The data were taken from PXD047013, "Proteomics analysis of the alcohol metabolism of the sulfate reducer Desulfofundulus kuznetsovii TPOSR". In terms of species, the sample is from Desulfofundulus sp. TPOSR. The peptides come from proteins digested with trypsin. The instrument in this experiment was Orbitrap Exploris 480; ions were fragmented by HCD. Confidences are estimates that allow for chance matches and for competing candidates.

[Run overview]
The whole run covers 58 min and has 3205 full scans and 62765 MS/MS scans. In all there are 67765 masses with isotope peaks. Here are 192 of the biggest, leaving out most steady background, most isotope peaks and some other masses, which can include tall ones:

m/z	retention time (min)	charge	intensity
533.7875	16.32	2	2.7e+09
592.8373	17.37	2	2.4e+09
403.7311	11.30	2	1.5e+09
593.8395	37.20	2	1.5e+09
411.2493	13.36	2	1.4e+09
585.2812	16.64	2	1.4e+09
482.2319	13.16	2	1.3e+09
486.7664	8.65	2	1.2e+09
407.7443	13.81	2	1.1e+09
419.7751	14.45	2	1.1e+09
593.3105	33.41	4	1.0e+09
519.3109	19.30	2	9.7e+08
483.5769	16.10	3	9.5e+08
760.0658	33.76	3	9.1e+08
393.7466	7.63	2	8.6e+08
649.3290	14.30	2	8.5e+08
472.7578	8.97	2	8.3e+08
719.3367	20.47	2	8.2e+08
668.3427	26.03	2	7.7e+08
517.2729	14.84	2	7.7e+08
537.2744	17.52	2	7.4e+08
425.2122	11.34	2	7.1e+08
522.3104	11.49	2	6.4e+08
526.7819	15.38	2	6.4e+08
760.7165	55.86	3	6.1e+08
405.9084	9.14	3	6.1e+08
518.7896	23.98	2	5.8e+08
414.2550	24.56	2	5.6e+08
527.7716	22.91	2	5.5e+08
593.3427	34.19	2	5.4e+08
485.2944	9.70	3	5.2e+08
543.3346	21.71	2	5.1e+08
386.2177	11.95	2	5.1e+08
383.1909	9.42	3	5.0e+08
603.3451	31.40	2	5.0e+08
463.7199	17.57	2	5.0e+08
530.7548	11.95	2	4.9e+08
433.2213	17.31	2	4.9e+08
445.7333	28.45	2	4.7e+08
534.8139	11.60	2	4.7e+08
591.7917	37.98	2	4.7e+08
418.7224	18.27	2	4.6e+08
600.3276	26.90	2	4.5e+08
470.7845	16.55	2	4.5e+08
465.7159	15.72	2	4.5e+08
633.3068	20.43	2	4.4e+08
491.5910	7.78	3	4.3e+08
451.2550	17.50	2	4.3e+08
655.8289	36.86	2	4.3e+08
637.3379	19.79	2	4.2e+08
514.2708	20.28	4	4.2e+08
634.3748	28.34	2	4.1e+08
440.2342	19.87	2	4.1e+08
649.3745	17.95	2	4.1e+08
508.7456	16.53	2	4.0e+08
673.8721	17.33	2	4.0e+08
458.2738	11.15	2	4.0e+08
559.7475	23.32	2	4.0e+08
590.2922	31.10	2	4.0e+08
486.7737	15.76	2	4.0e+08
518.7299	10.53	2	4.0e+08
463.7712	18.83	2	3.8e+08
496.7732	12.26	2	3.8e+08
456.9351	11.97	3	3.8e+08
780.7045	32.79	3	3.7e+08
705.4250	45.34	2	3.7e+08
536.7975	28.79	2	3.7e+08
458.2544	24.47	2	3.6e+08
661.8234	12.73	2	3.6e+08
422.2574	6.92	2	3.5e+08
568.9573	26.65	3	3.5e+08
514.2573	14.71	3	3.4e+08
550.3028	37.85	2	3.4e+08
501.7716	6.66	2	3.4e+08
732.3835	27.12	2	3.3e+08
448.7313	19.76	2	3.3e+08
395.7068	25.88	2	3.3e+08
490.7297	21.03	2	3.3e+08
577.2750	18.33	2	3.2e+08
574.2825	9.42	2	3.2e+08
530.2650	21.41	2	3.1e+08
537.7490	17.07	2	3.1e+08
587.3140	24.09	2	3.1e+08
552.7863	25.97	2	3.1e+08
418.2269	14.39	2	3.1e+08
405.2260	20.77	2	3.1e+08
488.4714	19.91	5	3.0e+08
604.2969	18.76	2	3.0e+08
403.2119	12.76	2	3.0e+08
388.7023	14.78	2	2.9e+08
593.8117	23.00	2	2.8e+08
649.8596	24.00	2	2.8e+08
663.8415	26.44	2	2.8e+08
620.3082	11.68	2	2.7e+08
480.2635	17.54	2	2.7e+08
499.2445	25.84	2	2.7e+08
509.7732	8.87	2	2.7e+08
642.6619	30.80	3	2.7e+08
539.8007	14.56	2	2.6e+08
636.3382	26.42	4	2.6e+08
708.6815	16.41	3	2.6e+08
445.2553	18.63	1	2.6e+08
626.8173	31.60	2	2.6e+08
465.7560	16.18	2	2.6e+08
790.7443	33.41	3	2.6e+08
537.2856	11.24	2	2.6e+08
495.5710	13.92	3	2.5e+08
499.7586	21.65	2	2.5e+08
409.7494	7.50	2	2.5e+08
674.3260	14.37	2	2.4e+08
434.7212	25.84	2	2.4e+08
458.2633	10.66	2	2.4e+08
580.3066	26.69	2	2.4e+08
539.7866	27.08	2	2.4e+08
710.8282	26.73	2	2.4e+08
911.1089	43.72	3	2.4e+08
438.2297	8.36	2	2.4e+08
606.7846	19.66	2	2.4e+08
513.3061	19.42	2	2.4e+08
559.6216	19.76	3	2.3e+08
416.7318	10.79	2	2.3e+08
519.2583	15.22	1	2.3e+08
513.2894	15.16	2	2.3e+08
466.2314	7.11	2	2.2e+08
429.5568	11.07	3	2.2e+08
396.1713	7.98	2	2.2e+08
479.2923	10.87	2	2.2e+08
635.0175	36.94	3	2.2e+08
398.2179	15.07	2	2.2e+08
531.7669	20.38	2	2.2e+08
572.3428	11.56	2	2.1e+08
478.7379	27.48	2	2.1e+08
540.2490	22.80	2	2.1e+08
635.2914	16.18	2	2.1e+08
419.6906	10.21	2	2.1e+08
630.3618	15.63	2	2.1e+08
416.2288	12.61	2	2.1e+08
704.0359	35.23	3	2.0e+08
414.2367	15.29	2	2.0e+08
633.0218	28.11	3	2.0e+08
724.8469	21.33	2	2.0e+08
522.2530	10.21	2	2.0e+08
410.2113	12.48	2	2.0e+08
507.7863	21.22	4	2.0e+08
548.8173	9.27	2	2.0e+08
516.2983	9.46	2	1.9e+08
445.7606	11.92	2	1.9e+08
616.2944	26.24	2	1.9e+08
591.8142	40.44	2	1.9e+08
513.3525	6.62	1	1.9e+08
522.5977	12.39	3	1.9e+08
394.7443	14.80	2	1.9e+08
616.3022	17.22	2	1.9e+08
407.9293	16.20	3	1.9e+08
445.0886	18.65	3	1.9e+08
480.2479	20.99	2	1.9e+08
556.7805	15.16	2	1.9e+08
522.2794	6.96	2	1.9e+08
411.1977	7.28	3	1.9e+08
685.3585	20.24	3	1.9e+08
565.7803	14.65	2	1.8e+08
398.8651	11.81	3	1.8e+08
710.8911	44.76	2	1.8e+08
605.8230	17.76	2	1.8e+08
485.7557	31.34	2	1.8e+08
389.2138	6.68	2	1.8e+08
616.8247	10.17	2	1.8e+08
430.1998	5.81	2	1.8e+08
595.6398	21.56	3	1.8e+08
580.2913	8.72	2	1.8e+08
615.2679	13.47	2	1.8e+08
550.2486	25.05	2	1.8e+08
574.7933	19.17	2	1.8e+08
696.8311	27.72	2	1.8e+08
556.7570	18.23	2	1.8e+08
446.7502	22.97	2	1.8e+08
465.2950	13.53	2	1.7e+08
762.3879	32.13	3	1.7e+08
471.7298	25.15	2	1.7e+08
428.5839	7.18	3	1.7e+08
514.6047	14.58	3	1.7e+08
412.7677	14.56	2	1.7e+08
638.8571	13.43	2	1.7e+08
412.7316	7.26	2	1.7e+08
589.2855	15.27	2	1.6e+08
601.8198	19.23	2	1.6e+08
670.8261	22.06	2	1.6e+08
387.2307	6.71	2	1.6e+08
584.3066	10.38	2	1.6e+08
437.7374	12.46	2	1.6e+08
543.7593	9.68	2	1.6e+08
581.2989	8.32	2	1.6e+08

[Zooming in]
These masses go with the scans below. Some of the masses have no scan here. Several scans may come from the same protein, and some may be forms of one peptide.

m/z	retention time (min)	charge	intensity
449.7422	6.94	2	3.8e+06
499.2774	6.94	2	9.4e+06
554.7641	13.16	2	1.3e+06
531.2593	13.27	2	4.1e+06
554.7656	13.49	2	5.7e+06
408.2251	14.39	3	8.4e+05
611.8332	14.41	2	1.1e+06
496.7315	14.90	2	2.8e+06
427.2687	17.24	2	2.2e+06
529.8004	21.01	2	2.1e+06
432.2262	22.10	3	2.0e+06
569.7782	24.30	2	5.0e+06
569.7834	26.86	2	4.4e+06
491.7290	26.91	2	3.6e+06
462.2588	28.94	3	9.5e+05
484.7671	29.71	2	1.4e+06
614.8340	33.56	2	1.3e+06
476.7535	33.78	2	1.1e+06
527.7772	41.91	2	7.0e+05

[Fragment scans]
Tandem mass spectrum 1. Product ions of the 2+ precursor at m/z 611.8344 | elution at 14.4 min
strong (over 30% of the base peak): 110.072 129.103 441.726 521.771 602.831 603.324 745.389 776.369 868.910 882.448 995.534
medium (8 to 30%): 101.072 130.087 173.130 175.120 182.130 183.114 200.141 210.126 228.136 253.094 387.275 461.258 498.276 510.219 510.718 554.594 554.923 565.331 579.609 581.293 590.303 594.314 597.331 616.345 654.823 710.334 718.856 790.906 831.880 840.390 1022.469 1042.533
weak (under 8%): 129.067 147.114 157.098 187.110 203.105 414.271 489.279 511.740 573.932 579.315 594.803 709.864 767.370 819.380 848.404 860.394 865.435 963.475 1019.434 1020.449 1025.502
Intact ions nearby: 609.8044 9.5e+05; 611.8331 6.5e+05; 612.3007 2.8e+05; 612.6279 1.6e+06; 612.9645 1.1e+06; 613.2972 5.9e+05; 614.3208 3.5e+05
Top candidate: QVLHENDLVR, probability 99%
From: Heterodisulfide reductase subunit B (SAMN02745219_01634, A0A1M6G5B7, Desulfofundulus thermosubterraneus)
Marked peaks:
101.072 → a1
110.072 → H immonium
175.120 → y1
200.141 → a2
210.126 → b2-H2O
228.136 → b2
387.275 → y3
441.726 → y7++
461.258 → b4-NH3
498.276 → y8++
590.303 → b5-NH3
602.831 → precursor-H2O++
603.324 → precursor-NH3++
616.345 → y5
745.389 → y6
882.448 → y7
995.534 → y8

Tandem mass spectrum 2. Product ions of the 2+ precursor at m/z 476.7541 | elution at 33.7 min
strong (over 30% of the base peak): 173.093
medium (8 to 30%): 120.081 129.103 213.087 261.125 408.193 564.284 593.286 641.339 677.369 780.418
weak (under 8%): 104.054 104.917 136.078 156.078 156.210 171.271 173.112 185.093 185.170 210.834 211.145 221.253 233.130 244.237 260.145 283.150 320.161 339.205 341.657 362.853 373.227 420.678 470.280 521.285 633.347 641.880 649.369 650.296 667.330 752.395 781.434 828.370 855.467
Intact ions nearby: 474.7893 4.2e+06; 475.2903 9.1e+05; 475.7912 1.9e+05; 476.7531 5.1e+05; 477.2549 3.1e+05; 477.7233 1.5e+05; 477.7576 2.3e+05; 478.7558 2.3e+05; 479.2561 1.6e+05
Top candidate: MKIPYFPG, probability 95%
From: Heterodisulfide reductase subunit B (SAMN02745219_01634, A0A1M6G5B7, Desulfofundulus thermosubterraneus)
Marked peaks:
104.054 → M immonium
120.081 → F immonium
136.078 → Y immonium
173.093 → y2
211.145 → IP internal
233.130 → PY-CO internal
260.145 → b2
261.125 → PY internal
320.161 → y3
373.227 → b3
408.193 → PYF internal
470.280 → b4
633.347 → b5
780.418 → b6

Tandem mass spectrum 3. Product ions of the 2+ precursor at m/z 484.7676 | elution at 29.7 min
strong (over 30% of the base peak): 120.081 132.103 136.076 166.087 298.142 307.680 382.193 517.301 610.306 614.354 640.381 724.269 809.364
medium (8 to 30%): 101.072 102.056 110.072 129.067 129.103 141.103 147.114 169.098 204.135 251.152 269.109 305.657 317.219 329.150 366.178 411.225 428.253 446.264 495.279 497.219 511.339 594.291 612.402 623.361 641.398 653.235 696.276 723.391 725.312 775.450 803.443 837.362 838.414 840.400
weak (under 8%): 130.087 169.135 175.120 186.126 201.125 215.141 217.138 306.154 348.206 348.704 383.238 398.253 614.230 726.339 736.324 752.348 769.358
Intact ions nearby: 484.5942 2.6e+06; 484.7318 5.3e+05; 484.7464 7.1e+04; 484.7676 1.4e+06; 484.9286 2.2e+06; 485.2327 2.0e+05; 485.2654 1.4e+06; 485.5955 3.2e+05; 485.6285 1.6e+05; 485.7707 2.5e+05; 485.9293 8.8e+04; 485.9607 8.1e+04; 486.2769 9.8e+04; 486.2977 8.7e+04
Top candidate: QRIIEYF, probability 90%
From: PAS domain S-box-containing protein (SAMN02745219_02959, A0A1M6KRZ1, Desulfofundulus thermosubterraneus)
Marked peaks:
101.072 → a1
102.056 → E immonium
120.081 → F immonium
136.076 → Y immonium
166.087 → y1
329.150 → y2
398.253 → b3
511.339 → b4
640.381 → b5
775.450 → a6
803.443 → b6

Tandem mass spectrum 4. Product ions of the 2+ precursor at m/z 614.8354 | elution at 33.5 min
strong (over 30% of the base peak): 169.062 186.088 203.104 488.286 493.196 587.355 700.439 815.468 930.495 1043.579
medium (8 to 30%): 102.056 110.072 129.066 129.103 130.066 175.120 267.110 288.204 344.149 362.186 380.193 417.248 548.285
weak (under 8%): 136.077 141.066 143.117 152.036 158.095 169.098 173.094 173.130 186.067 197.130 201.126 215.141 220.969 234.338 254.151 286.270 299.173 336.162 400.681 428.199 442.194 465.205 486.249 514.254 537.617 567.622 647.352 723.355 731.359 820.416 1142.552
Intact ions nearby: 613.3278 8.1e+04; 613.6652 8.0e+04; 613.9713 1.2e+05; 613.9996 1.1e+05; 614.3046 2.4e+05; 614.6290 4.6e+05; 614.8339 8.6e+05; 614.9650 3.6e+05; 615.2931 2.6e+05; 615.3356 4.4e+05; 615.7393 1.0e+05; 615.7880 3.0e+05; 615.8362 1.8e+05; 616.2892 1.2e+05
Top candidate: GQIDDLVAEIR, probability 99%
From: UvrABC system protein B (uvrB, A0A1M6C369, Desulfofundulus thermosubterraneus)
Marked peaks:
102.056 → E immonium
158.095 → a2
169.062 → b2-NH3
175.120 → y1
186.088 → b2
288.204 → y2
299.173 → b3
344.149 → IDD internal
417.248 → y3
488.286 → y4
587.355 → y5
700.439 → y6
815.468 → y7
930.495 → y8
1043.579 → y9

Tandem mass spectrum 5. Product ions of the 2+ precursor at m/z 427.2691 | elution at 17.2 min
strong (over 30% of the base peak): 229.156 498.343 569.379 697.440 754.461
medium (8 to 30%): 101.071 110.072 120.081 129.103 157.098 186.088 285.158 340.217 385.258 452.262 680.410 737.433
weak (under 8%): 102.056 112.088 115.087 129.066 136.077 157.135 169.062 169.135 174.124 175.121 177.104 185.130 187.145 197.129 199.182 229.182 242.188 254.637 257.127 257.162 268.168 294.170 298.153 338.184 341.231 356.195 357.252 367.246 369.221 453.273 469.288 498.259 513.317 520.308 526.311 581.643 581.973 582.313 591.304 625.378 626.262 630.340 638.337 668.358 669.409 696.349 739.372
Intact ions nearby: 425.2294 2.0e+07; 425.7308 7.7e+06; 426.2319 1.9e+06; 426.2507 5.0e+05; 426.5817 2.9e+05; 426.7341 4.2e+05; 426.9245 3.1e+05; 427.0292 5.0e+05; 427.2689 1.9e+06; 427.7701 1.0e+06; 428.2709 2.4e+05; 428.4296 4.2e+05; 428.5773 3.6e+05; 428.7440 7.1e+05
Top candidate: VGQAIRPL, probability 99%
From: CBS domain-containing protein (SAMN02745219_00863, A0A1M6D8U4, Desulfofundulus thermosubterraneus)
Marked peaks:
101.071 → Q immonium
112.088 → R-NH3 immonium
129.103 → a2
157.098 → b2
157.135 → AI-CO internal
185.130 → AI internal
186.088 → GQ internal
229.156 → y2
257.127 → GQA internal
257.162 → a3
285.158 → b3
338.184 → b4-H2O
341.231 → AIR internal
356.195 → b4
367.246 → y3-H2O
369.221 → y7-NH3++
385.258 → y3
469.288 → QAIR internal
498.343 → y4
569.379 → y5
625.378 → b6
680.410 → y6-NH3
697.440 → y6
737.433 → y7-NH3
754.461 → y7

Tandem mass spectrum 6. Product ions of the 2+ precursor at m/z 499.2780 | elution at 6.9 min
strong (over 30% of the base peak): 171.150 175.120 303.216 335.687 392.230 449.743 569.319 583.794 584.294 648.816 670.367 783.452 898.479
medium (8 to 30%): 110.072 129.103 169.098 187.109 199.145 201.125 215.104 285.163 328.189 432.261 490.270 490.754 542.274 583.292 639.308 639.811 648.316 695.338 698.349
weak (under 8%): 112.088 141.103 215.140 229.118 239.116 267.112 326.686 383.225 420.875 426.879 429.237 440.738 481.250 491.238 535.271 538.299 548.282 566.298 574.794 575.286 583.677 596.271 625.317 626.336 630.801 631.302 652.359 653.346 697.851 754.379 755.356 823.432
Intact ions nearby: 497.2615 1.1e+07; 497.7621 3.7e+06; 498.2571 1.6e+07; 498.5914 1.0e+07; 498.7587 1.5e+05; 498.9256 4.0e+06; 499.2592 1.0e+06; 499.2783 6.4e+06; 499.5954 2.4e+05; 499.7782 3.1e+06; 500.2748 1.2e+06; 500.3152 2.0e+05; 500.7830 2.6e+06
Top candidate: VDITHEKR, probability 99%
From: PAS domain S-box-containing protein (SAMN02745219_02959, A0A1M6KRZ1, Desulfofundulus thermosubterraneus)
Marked peaks:
110.072 → H immonium
112.088 → R-NH3 immonium
175.120 → y1
187.109 → a2
201.125 → DI-CO internal
215.104 → b2
215.140 → IT internal
229.118 → DI internal
239.116 → TH internal
267.112 → HE internal
285.163 → y4++
303.216 → y2
326.686 → y5-H2O++
328.189 → b3
335.687 → y5++
383.225 → y6-H2O++
392.230 → y6++
429.237 → b4
432.261 → y3
440.738 → y7-H2O++
449.743 → y7++
490.270 → precursor-H2O++
538.299 → a5
548.282 → b5-H2O
566.298 → b5
569.319 → y4
652.359 → y5-H2O
653.346 → y5-NH3
670.367 → y5
695.338 → b6
783.452 → y6
823.432 → b7
898.479 → y7

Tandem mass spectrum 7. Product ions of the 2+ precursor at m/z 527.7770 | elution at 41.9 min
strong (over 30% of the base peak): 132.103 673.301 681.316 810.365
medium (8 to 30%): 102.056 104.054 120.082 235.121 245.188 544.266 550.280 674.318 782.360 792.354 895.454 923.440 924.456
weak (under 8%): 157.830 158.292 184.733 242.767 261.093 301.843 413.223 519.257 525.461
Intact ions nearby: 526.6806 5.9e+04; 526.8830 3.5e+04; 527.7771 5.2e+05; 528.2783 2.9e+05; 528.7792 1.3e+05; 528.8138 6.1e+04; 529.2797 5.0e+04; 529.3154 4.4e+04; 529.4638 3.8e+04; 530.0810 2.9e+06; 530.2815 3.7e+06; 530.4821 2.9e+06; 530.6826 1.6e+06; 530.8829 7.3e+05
Top candidate: HPPAFMELL, probability 99%
From: PAS domain S-box-containing protein (SAMN02745219_02959, A0A1M6KRZ1, Desulfofundulus thermosubterraneus)
Marked peaks:
102.056 → E immonium
104.054 → M immonium
120.082 → F immonium
132.103 → y1
235.121 → b2
245.188 → y2
261.093 → ME internal
413.223 → PPAF internal
519.257 → precursor-NH3++
544.266 → PPAFM internal
550.280 → b5
673.301 → PPAFME internal
681.316 → b6
792.354 → b7-H2O
810.365 → b7
895.454 → a8
923.440 → b8

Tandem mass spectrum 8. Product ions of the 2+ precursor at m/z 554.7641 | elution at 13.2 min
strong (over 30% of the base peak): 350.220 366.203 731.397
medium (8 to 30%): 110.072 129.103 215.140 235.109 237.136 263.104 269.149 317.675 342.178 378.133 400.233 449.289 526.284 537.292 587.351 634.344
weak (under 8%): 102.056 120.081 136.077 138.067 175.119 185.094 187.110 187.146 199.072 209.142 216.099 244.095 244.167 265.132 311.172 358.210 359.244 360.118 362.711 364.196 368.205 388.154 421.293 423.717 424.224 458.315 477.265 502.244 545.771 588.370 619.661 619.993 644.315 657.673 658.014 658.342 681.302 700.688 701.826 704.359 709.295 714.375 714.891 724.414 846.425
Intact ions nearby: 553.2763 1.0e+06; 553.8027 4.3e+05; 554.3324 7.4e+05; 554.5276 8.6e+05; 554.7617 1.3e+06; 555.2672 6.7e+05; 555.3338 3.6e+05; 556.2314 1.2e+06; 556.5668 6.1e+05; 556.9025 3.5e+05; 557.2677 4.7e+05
Top candidate: DFDPPHPQR, probability 99%
From: PAS domain S-box-containing protein (SAMN02745219_02959, A0A1M6KRZ1, Desulfofundulus thermosubterraneus)
Marked peaks:
110.072 → H immonium
120.081 → F immonium
175.119 → y1
235.109 → a2
263.104 → b2
269.149 → y4++
317.675 → y5++
360.118 → b3-H2O
366.203 → y6++
378.133 → b3
400.233 → y3
423.717 → y7++
537.292 → y4
634.344 → y5
681.302 → a6
709.295 → b6
714.375 → y6-NH3
731.397 → y6
846.425 → y7

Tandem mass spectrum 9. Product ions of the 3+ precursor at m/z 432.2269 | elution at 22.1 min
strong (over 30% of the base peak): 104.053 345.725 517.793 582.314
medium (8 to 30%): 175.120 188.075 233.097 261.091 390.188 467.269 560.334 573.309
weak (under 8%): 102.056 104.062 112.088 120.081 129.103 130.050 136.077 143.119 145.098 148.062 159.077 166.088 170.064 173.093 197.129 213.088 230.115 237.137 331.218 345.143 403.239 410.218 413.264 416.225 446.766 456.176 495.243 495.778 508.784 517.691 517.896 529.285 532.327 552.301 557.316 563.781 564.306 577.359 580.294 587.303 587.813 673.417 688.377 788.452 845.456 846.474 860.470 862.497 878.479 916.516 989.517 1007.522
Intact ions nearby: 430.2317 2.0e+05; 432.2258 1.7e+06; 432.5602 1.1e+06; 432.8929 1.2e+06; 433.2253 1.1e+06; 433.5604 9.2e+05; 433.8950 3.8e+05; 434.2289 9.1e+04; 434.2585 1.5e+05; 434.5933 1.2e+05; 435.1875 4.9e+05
Top candidate: METAGDIFVRR, probability 99%
From: PAS domain S-box-containing protein (SAMN02745219_02959, A0A1M6KRZ1, Desulfofundulus thermosubterraneus)
Marked peaks:
102.056 → E immonium
104.053 → M immonium
112.088 → R-NH3 immonium
120.081 → F immonium
145.098 → TA-CO internal
173.093 → TA internal
175.120 → y1
230.115 → TAG internal
233.097 → a2
261.091 → b2
331.218 → y2
345.143 → TAGD internal
345.725 → y5++
403.239 → y6++
413.264 → y3-NH3
467.269 → y8++
508.784 → y9-H2O++
517.793 → y9++
560.334 → y4-NH3
573.309 → y10-H2O++
577.359 → y4
582.314 → y10++
673.417 → y5-NH3
788.452 → y6-NH3
862.497 → y7

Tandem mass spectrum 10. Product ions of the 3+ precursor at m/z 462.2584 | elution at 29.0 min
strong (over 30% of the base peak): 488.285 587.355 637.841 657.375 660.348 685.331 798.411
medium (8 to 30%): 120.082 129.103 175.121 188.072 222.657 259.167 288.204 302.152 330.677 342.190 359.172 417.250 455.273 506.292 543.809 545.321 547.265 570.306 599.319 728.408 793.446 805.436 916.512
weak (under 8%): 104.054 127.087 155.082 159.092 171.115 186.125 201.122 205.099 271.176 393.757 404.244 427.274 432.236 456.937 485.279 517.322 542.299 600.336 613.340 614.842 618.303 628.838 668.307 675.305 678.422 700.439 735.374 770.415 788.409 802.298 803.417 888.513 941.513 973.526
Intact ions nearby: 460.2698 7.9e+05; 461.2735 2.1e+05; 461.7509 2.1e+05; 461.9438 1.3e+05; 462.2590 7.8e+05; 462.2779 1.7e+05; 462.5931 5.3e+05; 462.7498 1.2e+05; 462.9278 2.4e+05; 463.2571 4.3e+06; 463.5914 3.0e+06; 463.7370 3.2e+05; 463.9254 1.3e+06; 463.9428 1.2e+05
Relative to scan 4, this peptide measures about 156.10 Da heavier. Recurring here: scan 4's y1, y2, y3, y4, y5 and y6. Moved by the same mass: scan 4's b2 to 342.190 (b3 here), b3 to 455.273 (b4 here).
Top candidate: RGQIDDLVAEIR, probability 99%
From: UvrABC system protein B (uvrB, A0A1M6C369, Desulfofundulus thermosubterraneus)
Marked peaks:
171.115 → VA internal
175.121 → y1
271.176 → y2-NH3
288.204 → y2
342.190 → b3
417.250 → y3
455.273 → b4
488.285 → y4
570.306 → b5
587.355 → y5
614.842 → y11++
668.307 → b6-NH3
685.331 → b6
700.439 → y6
798.411 → b7

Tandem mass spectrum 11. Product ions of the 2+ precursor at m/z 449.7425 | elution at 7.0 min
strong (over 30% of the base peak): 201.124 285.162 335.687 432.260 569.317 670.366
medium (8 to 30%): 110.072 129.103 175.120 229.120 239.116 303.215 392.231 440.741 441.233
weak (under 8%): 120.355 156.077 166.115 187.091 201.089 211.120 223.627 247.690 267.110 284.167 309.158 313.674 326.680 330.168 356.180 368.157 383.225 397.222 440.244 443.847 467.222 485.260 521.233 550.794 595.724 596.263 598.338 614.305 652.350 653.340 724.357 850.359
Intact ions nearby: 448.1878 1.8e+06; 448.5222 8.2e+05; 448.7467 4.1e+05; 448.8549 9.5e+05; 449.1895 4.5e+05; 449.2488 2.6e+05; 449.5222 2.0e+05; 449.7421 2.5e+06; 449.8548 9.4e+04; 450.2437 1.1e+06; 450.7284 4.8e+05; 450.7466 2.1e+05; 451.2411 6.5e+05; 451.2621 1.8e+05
Relative to scan 6, this peptide measures about 99.07 Da lighter. The two peak together, so the shorter may have broken off the longer in the ion source. Recurring here: that scan's y1, y2, y3, y4, y4++, y5, y5++ and y6++. Shifted by that mass: that scan's b3 to 229.120 (b2 here), b4 to 330.168 (b3 here), b5 to 467.222 (b4 here).
Top candidate: DITHEKR, probability 99%
From: PAS domain S-box-containing protein (SAMN02745219_02959, A0A1M6KRZ1, Desulfofundulus thermosubterraneus)
Marked peaks:
110.072 → H immonium
175.120 → y1
201.124 → a2
211.120 → TH-CO internal
229.120 → b2
239.116 → TH internal
267.110 → HE internal
285.162 → y4++
303.215 → y2
326.680 → y5-H2O++
330.168 → b3
335.687 → y5++
368.157 → THE internal
383.225 → y6-H2O++
392.231 → y6++
432.260 → y3
440.741 → precursor-H2O++
441.233 → precursor-NH3++
467.222 → b4
569.317 → y4
652.350 → y5-H2O
653.340 → y5-NH3
670.366 → y5

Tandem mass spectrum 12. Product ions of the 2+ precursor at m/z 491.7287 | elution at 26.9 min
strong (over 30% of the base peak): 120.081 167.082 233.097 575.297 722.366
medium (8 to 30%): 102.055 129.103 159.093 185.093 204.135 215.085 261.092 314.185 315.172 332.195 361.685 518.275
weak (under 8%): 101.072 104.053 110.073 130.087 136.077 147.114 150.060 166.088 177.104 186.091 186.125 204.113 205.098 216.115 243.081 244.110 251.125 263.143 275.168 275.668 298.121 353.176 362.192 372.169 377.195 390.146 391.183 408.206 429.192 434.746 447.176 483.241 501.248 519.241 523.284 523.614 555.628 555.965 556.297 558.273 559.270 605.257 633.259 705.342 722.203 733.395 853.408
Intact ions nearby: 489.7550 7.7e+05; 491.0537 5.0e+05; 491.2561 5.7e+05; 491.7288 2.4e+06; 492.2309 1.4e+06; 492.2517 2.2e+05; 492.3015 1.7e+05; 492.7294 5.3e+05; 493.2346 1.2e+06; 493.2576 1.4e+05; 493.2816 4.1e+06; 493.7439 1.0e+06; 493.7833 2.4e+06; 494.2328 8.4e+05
Top candidate: EMFGWQGK, probability 99%
From: PAS domain S-box-containing protein (SAMN02745219_02959, A0A1M6KRZ1, Desulfofundulus thermosubterraneus)
Marked peaks:
101.072 → Q immonium
102.055 → a1
104.053 → M immonium
120.081 → F immonium
129.103 → y1-H2O
130.087 → y1-NH3
147.114 → y1
159.093 → W immonium
177.104 → FG-CO internal
186.125 → y2-H2O
204.135 → y2
205.098 → FG internal
216.115 → GW-CO internal
233.097 → a2
243.081 → b2-H2O
244.110 → GW internal
251.125 → y4-NH3++
261.092 → b2
314.185 → y3-H2O
315.172 → y3-NH3
332.195 → y3
353.176 → y6-NH3++
361.685 → y6++
372.169 → GWQ internal
390.146 → b3-H2O
429.192 → GWQG internal
447.176 → b4-H2O
501.248 → y4-NH3
518.275 → y4
519.241 → FGWQ internal
558.273 → y5-NH3
575.297 → y5
705.342 → y6-NH3
722.366 → y6
853.408 → y7

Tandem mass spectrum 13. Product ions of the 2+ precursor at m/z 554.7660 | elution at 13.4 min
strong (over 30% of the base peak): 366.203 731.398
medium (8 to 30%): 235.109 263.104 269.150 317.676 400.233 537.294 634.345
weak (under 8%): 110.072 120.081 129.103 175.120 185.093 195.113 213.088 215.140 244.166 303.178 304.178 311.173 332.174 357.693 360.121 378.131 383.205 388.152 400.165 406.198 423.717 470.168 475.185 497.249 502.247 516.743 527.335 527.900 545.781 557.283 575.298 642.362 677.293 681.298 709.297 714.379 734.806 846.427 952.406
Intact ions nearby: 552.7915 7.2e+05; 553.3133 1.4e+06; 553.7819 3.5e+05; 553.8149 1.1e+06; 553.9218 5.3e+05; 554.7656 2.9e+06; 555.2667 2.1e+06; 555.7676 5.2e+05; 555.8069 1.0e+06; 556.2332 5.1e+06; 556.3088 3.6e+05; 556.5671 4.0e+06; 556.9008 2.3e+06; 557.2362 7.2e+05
The same precursor as scan 8 and at about the same time. The peaks in common include scan 8's y4, y4++, y5, y5++, y6, y6++, y7 and y7++.
Top candidate: DFDPPHPQR, probability 99%
From: PAS domain S-box-containing protein (SAMN02745219_02959, A0A1M6KRZ1, Desulfofundulus thermosubterraneus)
Marked peaks:
110.072 → H immonium
120.081 → F immonium
175.120 → y1
185.093 → DP-CO internal
195.113 → PP internal
213.088 → DP internal
235.109 → a2
263.104 → b2
269.150 → y4++
303.178 → y2
317.676 → y5++
332.174 → PPH internal
357.693 → y6-NH3++
360.121 → b3-H2O
366.203 → y6++
378.131 → b3
383.205 → y3-NH3
400.233 → y3
423.717 → y7++
475.185 → b4
497.249 → y8++
537.294 → y4
557.283 → PPHPQ internal
634.345 → y5
681.298 → a6
709.297 → b6
731.398 → y6
846.427 → y7

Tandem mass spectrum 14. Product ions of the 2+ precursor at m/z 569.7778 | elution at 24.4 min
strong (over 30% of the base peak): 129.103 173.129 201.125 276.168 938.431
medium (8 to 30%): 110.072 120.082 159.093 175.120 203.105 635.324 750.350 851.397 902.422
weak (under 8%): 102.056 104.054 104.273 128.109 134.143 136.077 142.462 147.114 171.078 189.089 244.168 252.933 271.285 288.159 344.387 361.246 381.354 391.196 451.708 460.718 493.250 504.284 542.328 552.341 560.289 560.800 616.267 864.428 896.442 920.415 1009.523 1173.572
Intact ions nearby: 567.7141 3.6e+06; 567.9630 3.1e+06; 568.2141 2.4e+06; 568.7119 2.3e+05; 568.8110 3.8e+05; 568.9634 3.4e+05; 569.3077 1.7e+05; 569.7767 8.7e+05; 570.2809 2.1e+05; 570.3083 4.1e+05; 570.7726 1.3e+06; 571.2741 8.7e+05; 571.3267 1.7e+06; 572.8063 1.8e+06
Top candidate: SLSTDMLDTR, probability 99%
From: PAS domain S-box-containing protein (SAMN02745219_02959, A0A1M6KRZ1, Desulfofundulus thermosubterraneus)
Marked peaks:
104.054 → M immonium
171.078 → ST-H2O internal
173.129 → a2
175.120 → y1
189.089 → ST internal
201.125 → b2
276.168 → y2
288.159 → b3
391.196 → y3
460.718 → y8-H2O++
504.284 → y4
635.324 → y5
750.350 → y6
851.397 → y7
920.415 → y8-H2O
938.431 → y8

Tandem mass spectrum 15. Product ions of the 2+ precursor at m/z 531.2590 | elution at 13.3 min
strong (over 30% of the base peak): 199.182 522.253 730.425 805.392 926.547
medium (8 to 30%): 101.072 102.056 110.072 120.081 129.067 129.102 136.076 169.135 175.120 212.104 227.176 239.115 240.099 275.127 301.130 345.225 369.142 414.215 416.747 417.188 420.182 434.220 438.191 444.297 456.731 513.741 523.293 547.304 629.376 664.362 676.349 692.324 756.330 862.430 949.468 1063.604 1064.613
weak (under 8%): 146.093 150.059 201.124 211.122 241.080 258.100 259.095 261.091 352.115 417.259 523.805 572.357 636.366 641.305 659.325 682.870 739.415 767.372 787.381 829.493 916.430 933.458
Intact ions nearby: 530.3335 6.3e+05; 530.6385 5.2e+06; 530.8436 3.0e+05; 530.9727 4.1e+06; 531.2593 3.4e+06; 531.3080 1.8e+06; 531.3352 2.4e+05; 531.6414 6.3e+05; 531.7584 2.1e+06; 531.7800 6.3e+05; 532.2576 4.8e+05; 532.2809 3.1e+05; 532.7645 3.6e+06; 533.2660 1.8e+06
Top candidate: QQEELRQM, probability 99%
From: PAS domain S-box-containing protein (SAMN02745219_02959, A0A1M6KRZ1, Desulfofundulus thermosubterraneus)
Marked peaks:
101.072 → a1
102.056 → E immonium
150.059 → y1
239.115 → b2-H2O
240.099 → b2-NH3
261.091 → y2-NH3
369.142 → b3-NH3
434.220 → y3
456.731 → b7++
522.253 → precursor-H2O++
547.304 → y4
659.325 → y5-NH3
676.349 → y5
767.372 → b6-NH3
787.381 → y6-H2O
805.392 → y6
916.430 → y7-NH3
933.458 → y7

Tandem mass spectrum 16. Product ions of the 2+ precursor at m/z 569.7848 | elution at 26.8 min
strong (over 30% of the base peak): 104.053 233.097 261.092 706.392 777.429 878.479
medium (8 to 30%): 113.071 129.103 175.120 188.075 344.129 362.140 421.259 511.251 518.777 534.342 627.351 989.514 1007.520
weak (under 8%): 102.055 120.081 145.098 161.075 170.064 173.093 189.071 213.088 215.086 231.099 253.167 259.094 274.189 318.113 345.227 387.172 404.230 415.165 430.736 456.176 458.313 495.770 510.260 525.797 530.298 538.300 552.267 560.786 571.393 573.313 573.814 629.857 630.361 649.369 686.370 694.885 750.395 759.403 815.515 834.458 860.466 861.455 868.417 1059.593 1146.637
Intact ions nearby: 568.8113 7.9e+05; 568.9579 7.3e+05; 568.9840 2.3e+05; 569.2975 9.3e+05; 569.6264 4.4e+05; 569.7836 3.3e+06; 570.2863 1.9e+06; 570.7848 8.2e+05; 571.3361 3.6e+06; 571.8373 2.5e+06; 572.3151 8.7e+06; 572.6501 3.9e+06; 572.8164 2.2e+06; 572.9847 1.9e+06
Compared with scan 9, this peptide measures about 156.10 Da lighter. Shared peaks include that scan's b2 and y1. Shifted by that mass: that scan's y4 to 421.259 (y3 here), y7 to 706.392 (y6 here).
Top candidate: METAGDIFVR, probability 99%
From: PAS domain S-box-containing protein (SAMN02745219_02959, A0A1M6KRZ1, Desulfofundulus thermosubterraneus)
Marked peaks:
102.055 → E immonium
104.053 → M immonium
120.081 → F immonium
145.098 → TA-CO internal
173.093 → TA internal
175.120 → y1
213.088 → ET-H2O internal
231.099 → ET internal
233.097 → a2
261.092 → b2
274.189 → y2
344.129 → b3-H2O
362.140 → b3
404.230 → y3-NH3
415.165 → b4-H2O
421.259 → y3
430.736 → y8-H2O++
534.342 → y4
649.369 → y5
706.392 → y6
777.429 → y7
860.466 → y8-H2O
861.455 → y8-NH3
878.479 → y8
989.514 → y9-H2O
1007.520 → y9

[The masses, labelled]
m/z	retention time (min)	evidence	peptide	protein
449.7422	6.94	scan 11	DITHEKR	PAS domain S-box-containing protein (A0A1M6KRZ1)
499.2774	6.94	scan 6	VDITHEKR	PAS domain S-box-containing protein (A0A1M6KRZ1)
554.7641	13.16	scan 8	DFDPPHPQR	PAS domain S-box-containing protein (A0A1M6KRZ1)
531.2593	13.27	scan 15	QQEELRQM	PAS domain S-box-containing protein (A0A1M6KRZ1)
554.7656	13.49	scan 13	DFDPPHPQR	PAS domain S-box-containing protein (A0A1M6KRZ1)
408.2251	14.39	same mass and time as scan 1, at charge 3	QVLHENDLVR	Heterodisulfide reductase subunit B (A0A1M6G5B7)
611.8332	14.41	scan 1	QVLHENDLVR	Heterodisulfide reductase subunit B (A0A1M6G5B7)
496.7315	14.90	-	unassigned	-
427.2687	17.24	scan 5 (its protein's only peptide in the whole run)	VGQAIRPL	CBS domain-containing protein (A0A1M6D8U4) (rests on one peptide)
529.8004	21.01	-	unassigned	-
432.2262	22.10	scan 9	METAGDIFVRR	PAS domain S-box-containing protein (A0A1M6KRZ1)
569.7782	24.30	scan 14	SLSTDMLDTR	PAS domain S-box-containing protein (A0A1M6KRZ1)
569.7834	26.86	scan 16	METAGDIFVR	PAS domain S-box-containing protein (A0A1M6KRZ1)
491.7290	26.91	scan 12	EMFGWQGK	PAS domain S-box-containing protein (A0A1M6KRZ1)
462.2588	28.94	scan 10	RGQIDDLVAEIR	uvrB
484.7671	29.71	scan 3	QRIIEYF	PAS domain S-box-containing protein (A0A1M6KRZ1)
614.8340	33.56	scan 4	GQIDDLVAEIR	uvrB
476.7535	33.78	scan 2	MKIPYFPG	Heterodisulfide reductase subunit B (A0A1M6G5B7)
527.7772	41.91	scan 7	HPPAFMELL	PAS domain S-box-containing protein (A0A1M6KRZ1)

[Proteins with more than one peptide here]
- Scans 1 and 2: 2 peptides of Heterodisulfide reductase subunit B (SAMN02745219_01634, A0A1M6G5B7, Desulfofundulus thermosubterraneus). These scans cover residues 1-8 and 196-205 of its 292 residues.
- Scans 3, 6, 7, 8, 9, 11, 12, 13, 14, 15 and 16: 10 peptides of PAS domain S-box-containing protein (SAMN02745219_02959, A0A1M6KRZ1, Desulfofundulus thermosubterraneus). These scans cover residues 231-239, 254-263, 287-295, 307-324, 450-457 and 514-529 of its 575 residues.
- Scans 4 and 10: 2 peptides of UvrABC system protein B (uvrB, A0A1M6C369, Desulfofundulus thermosubterraneus). These scans cover residues 431-442 of its 680 residues.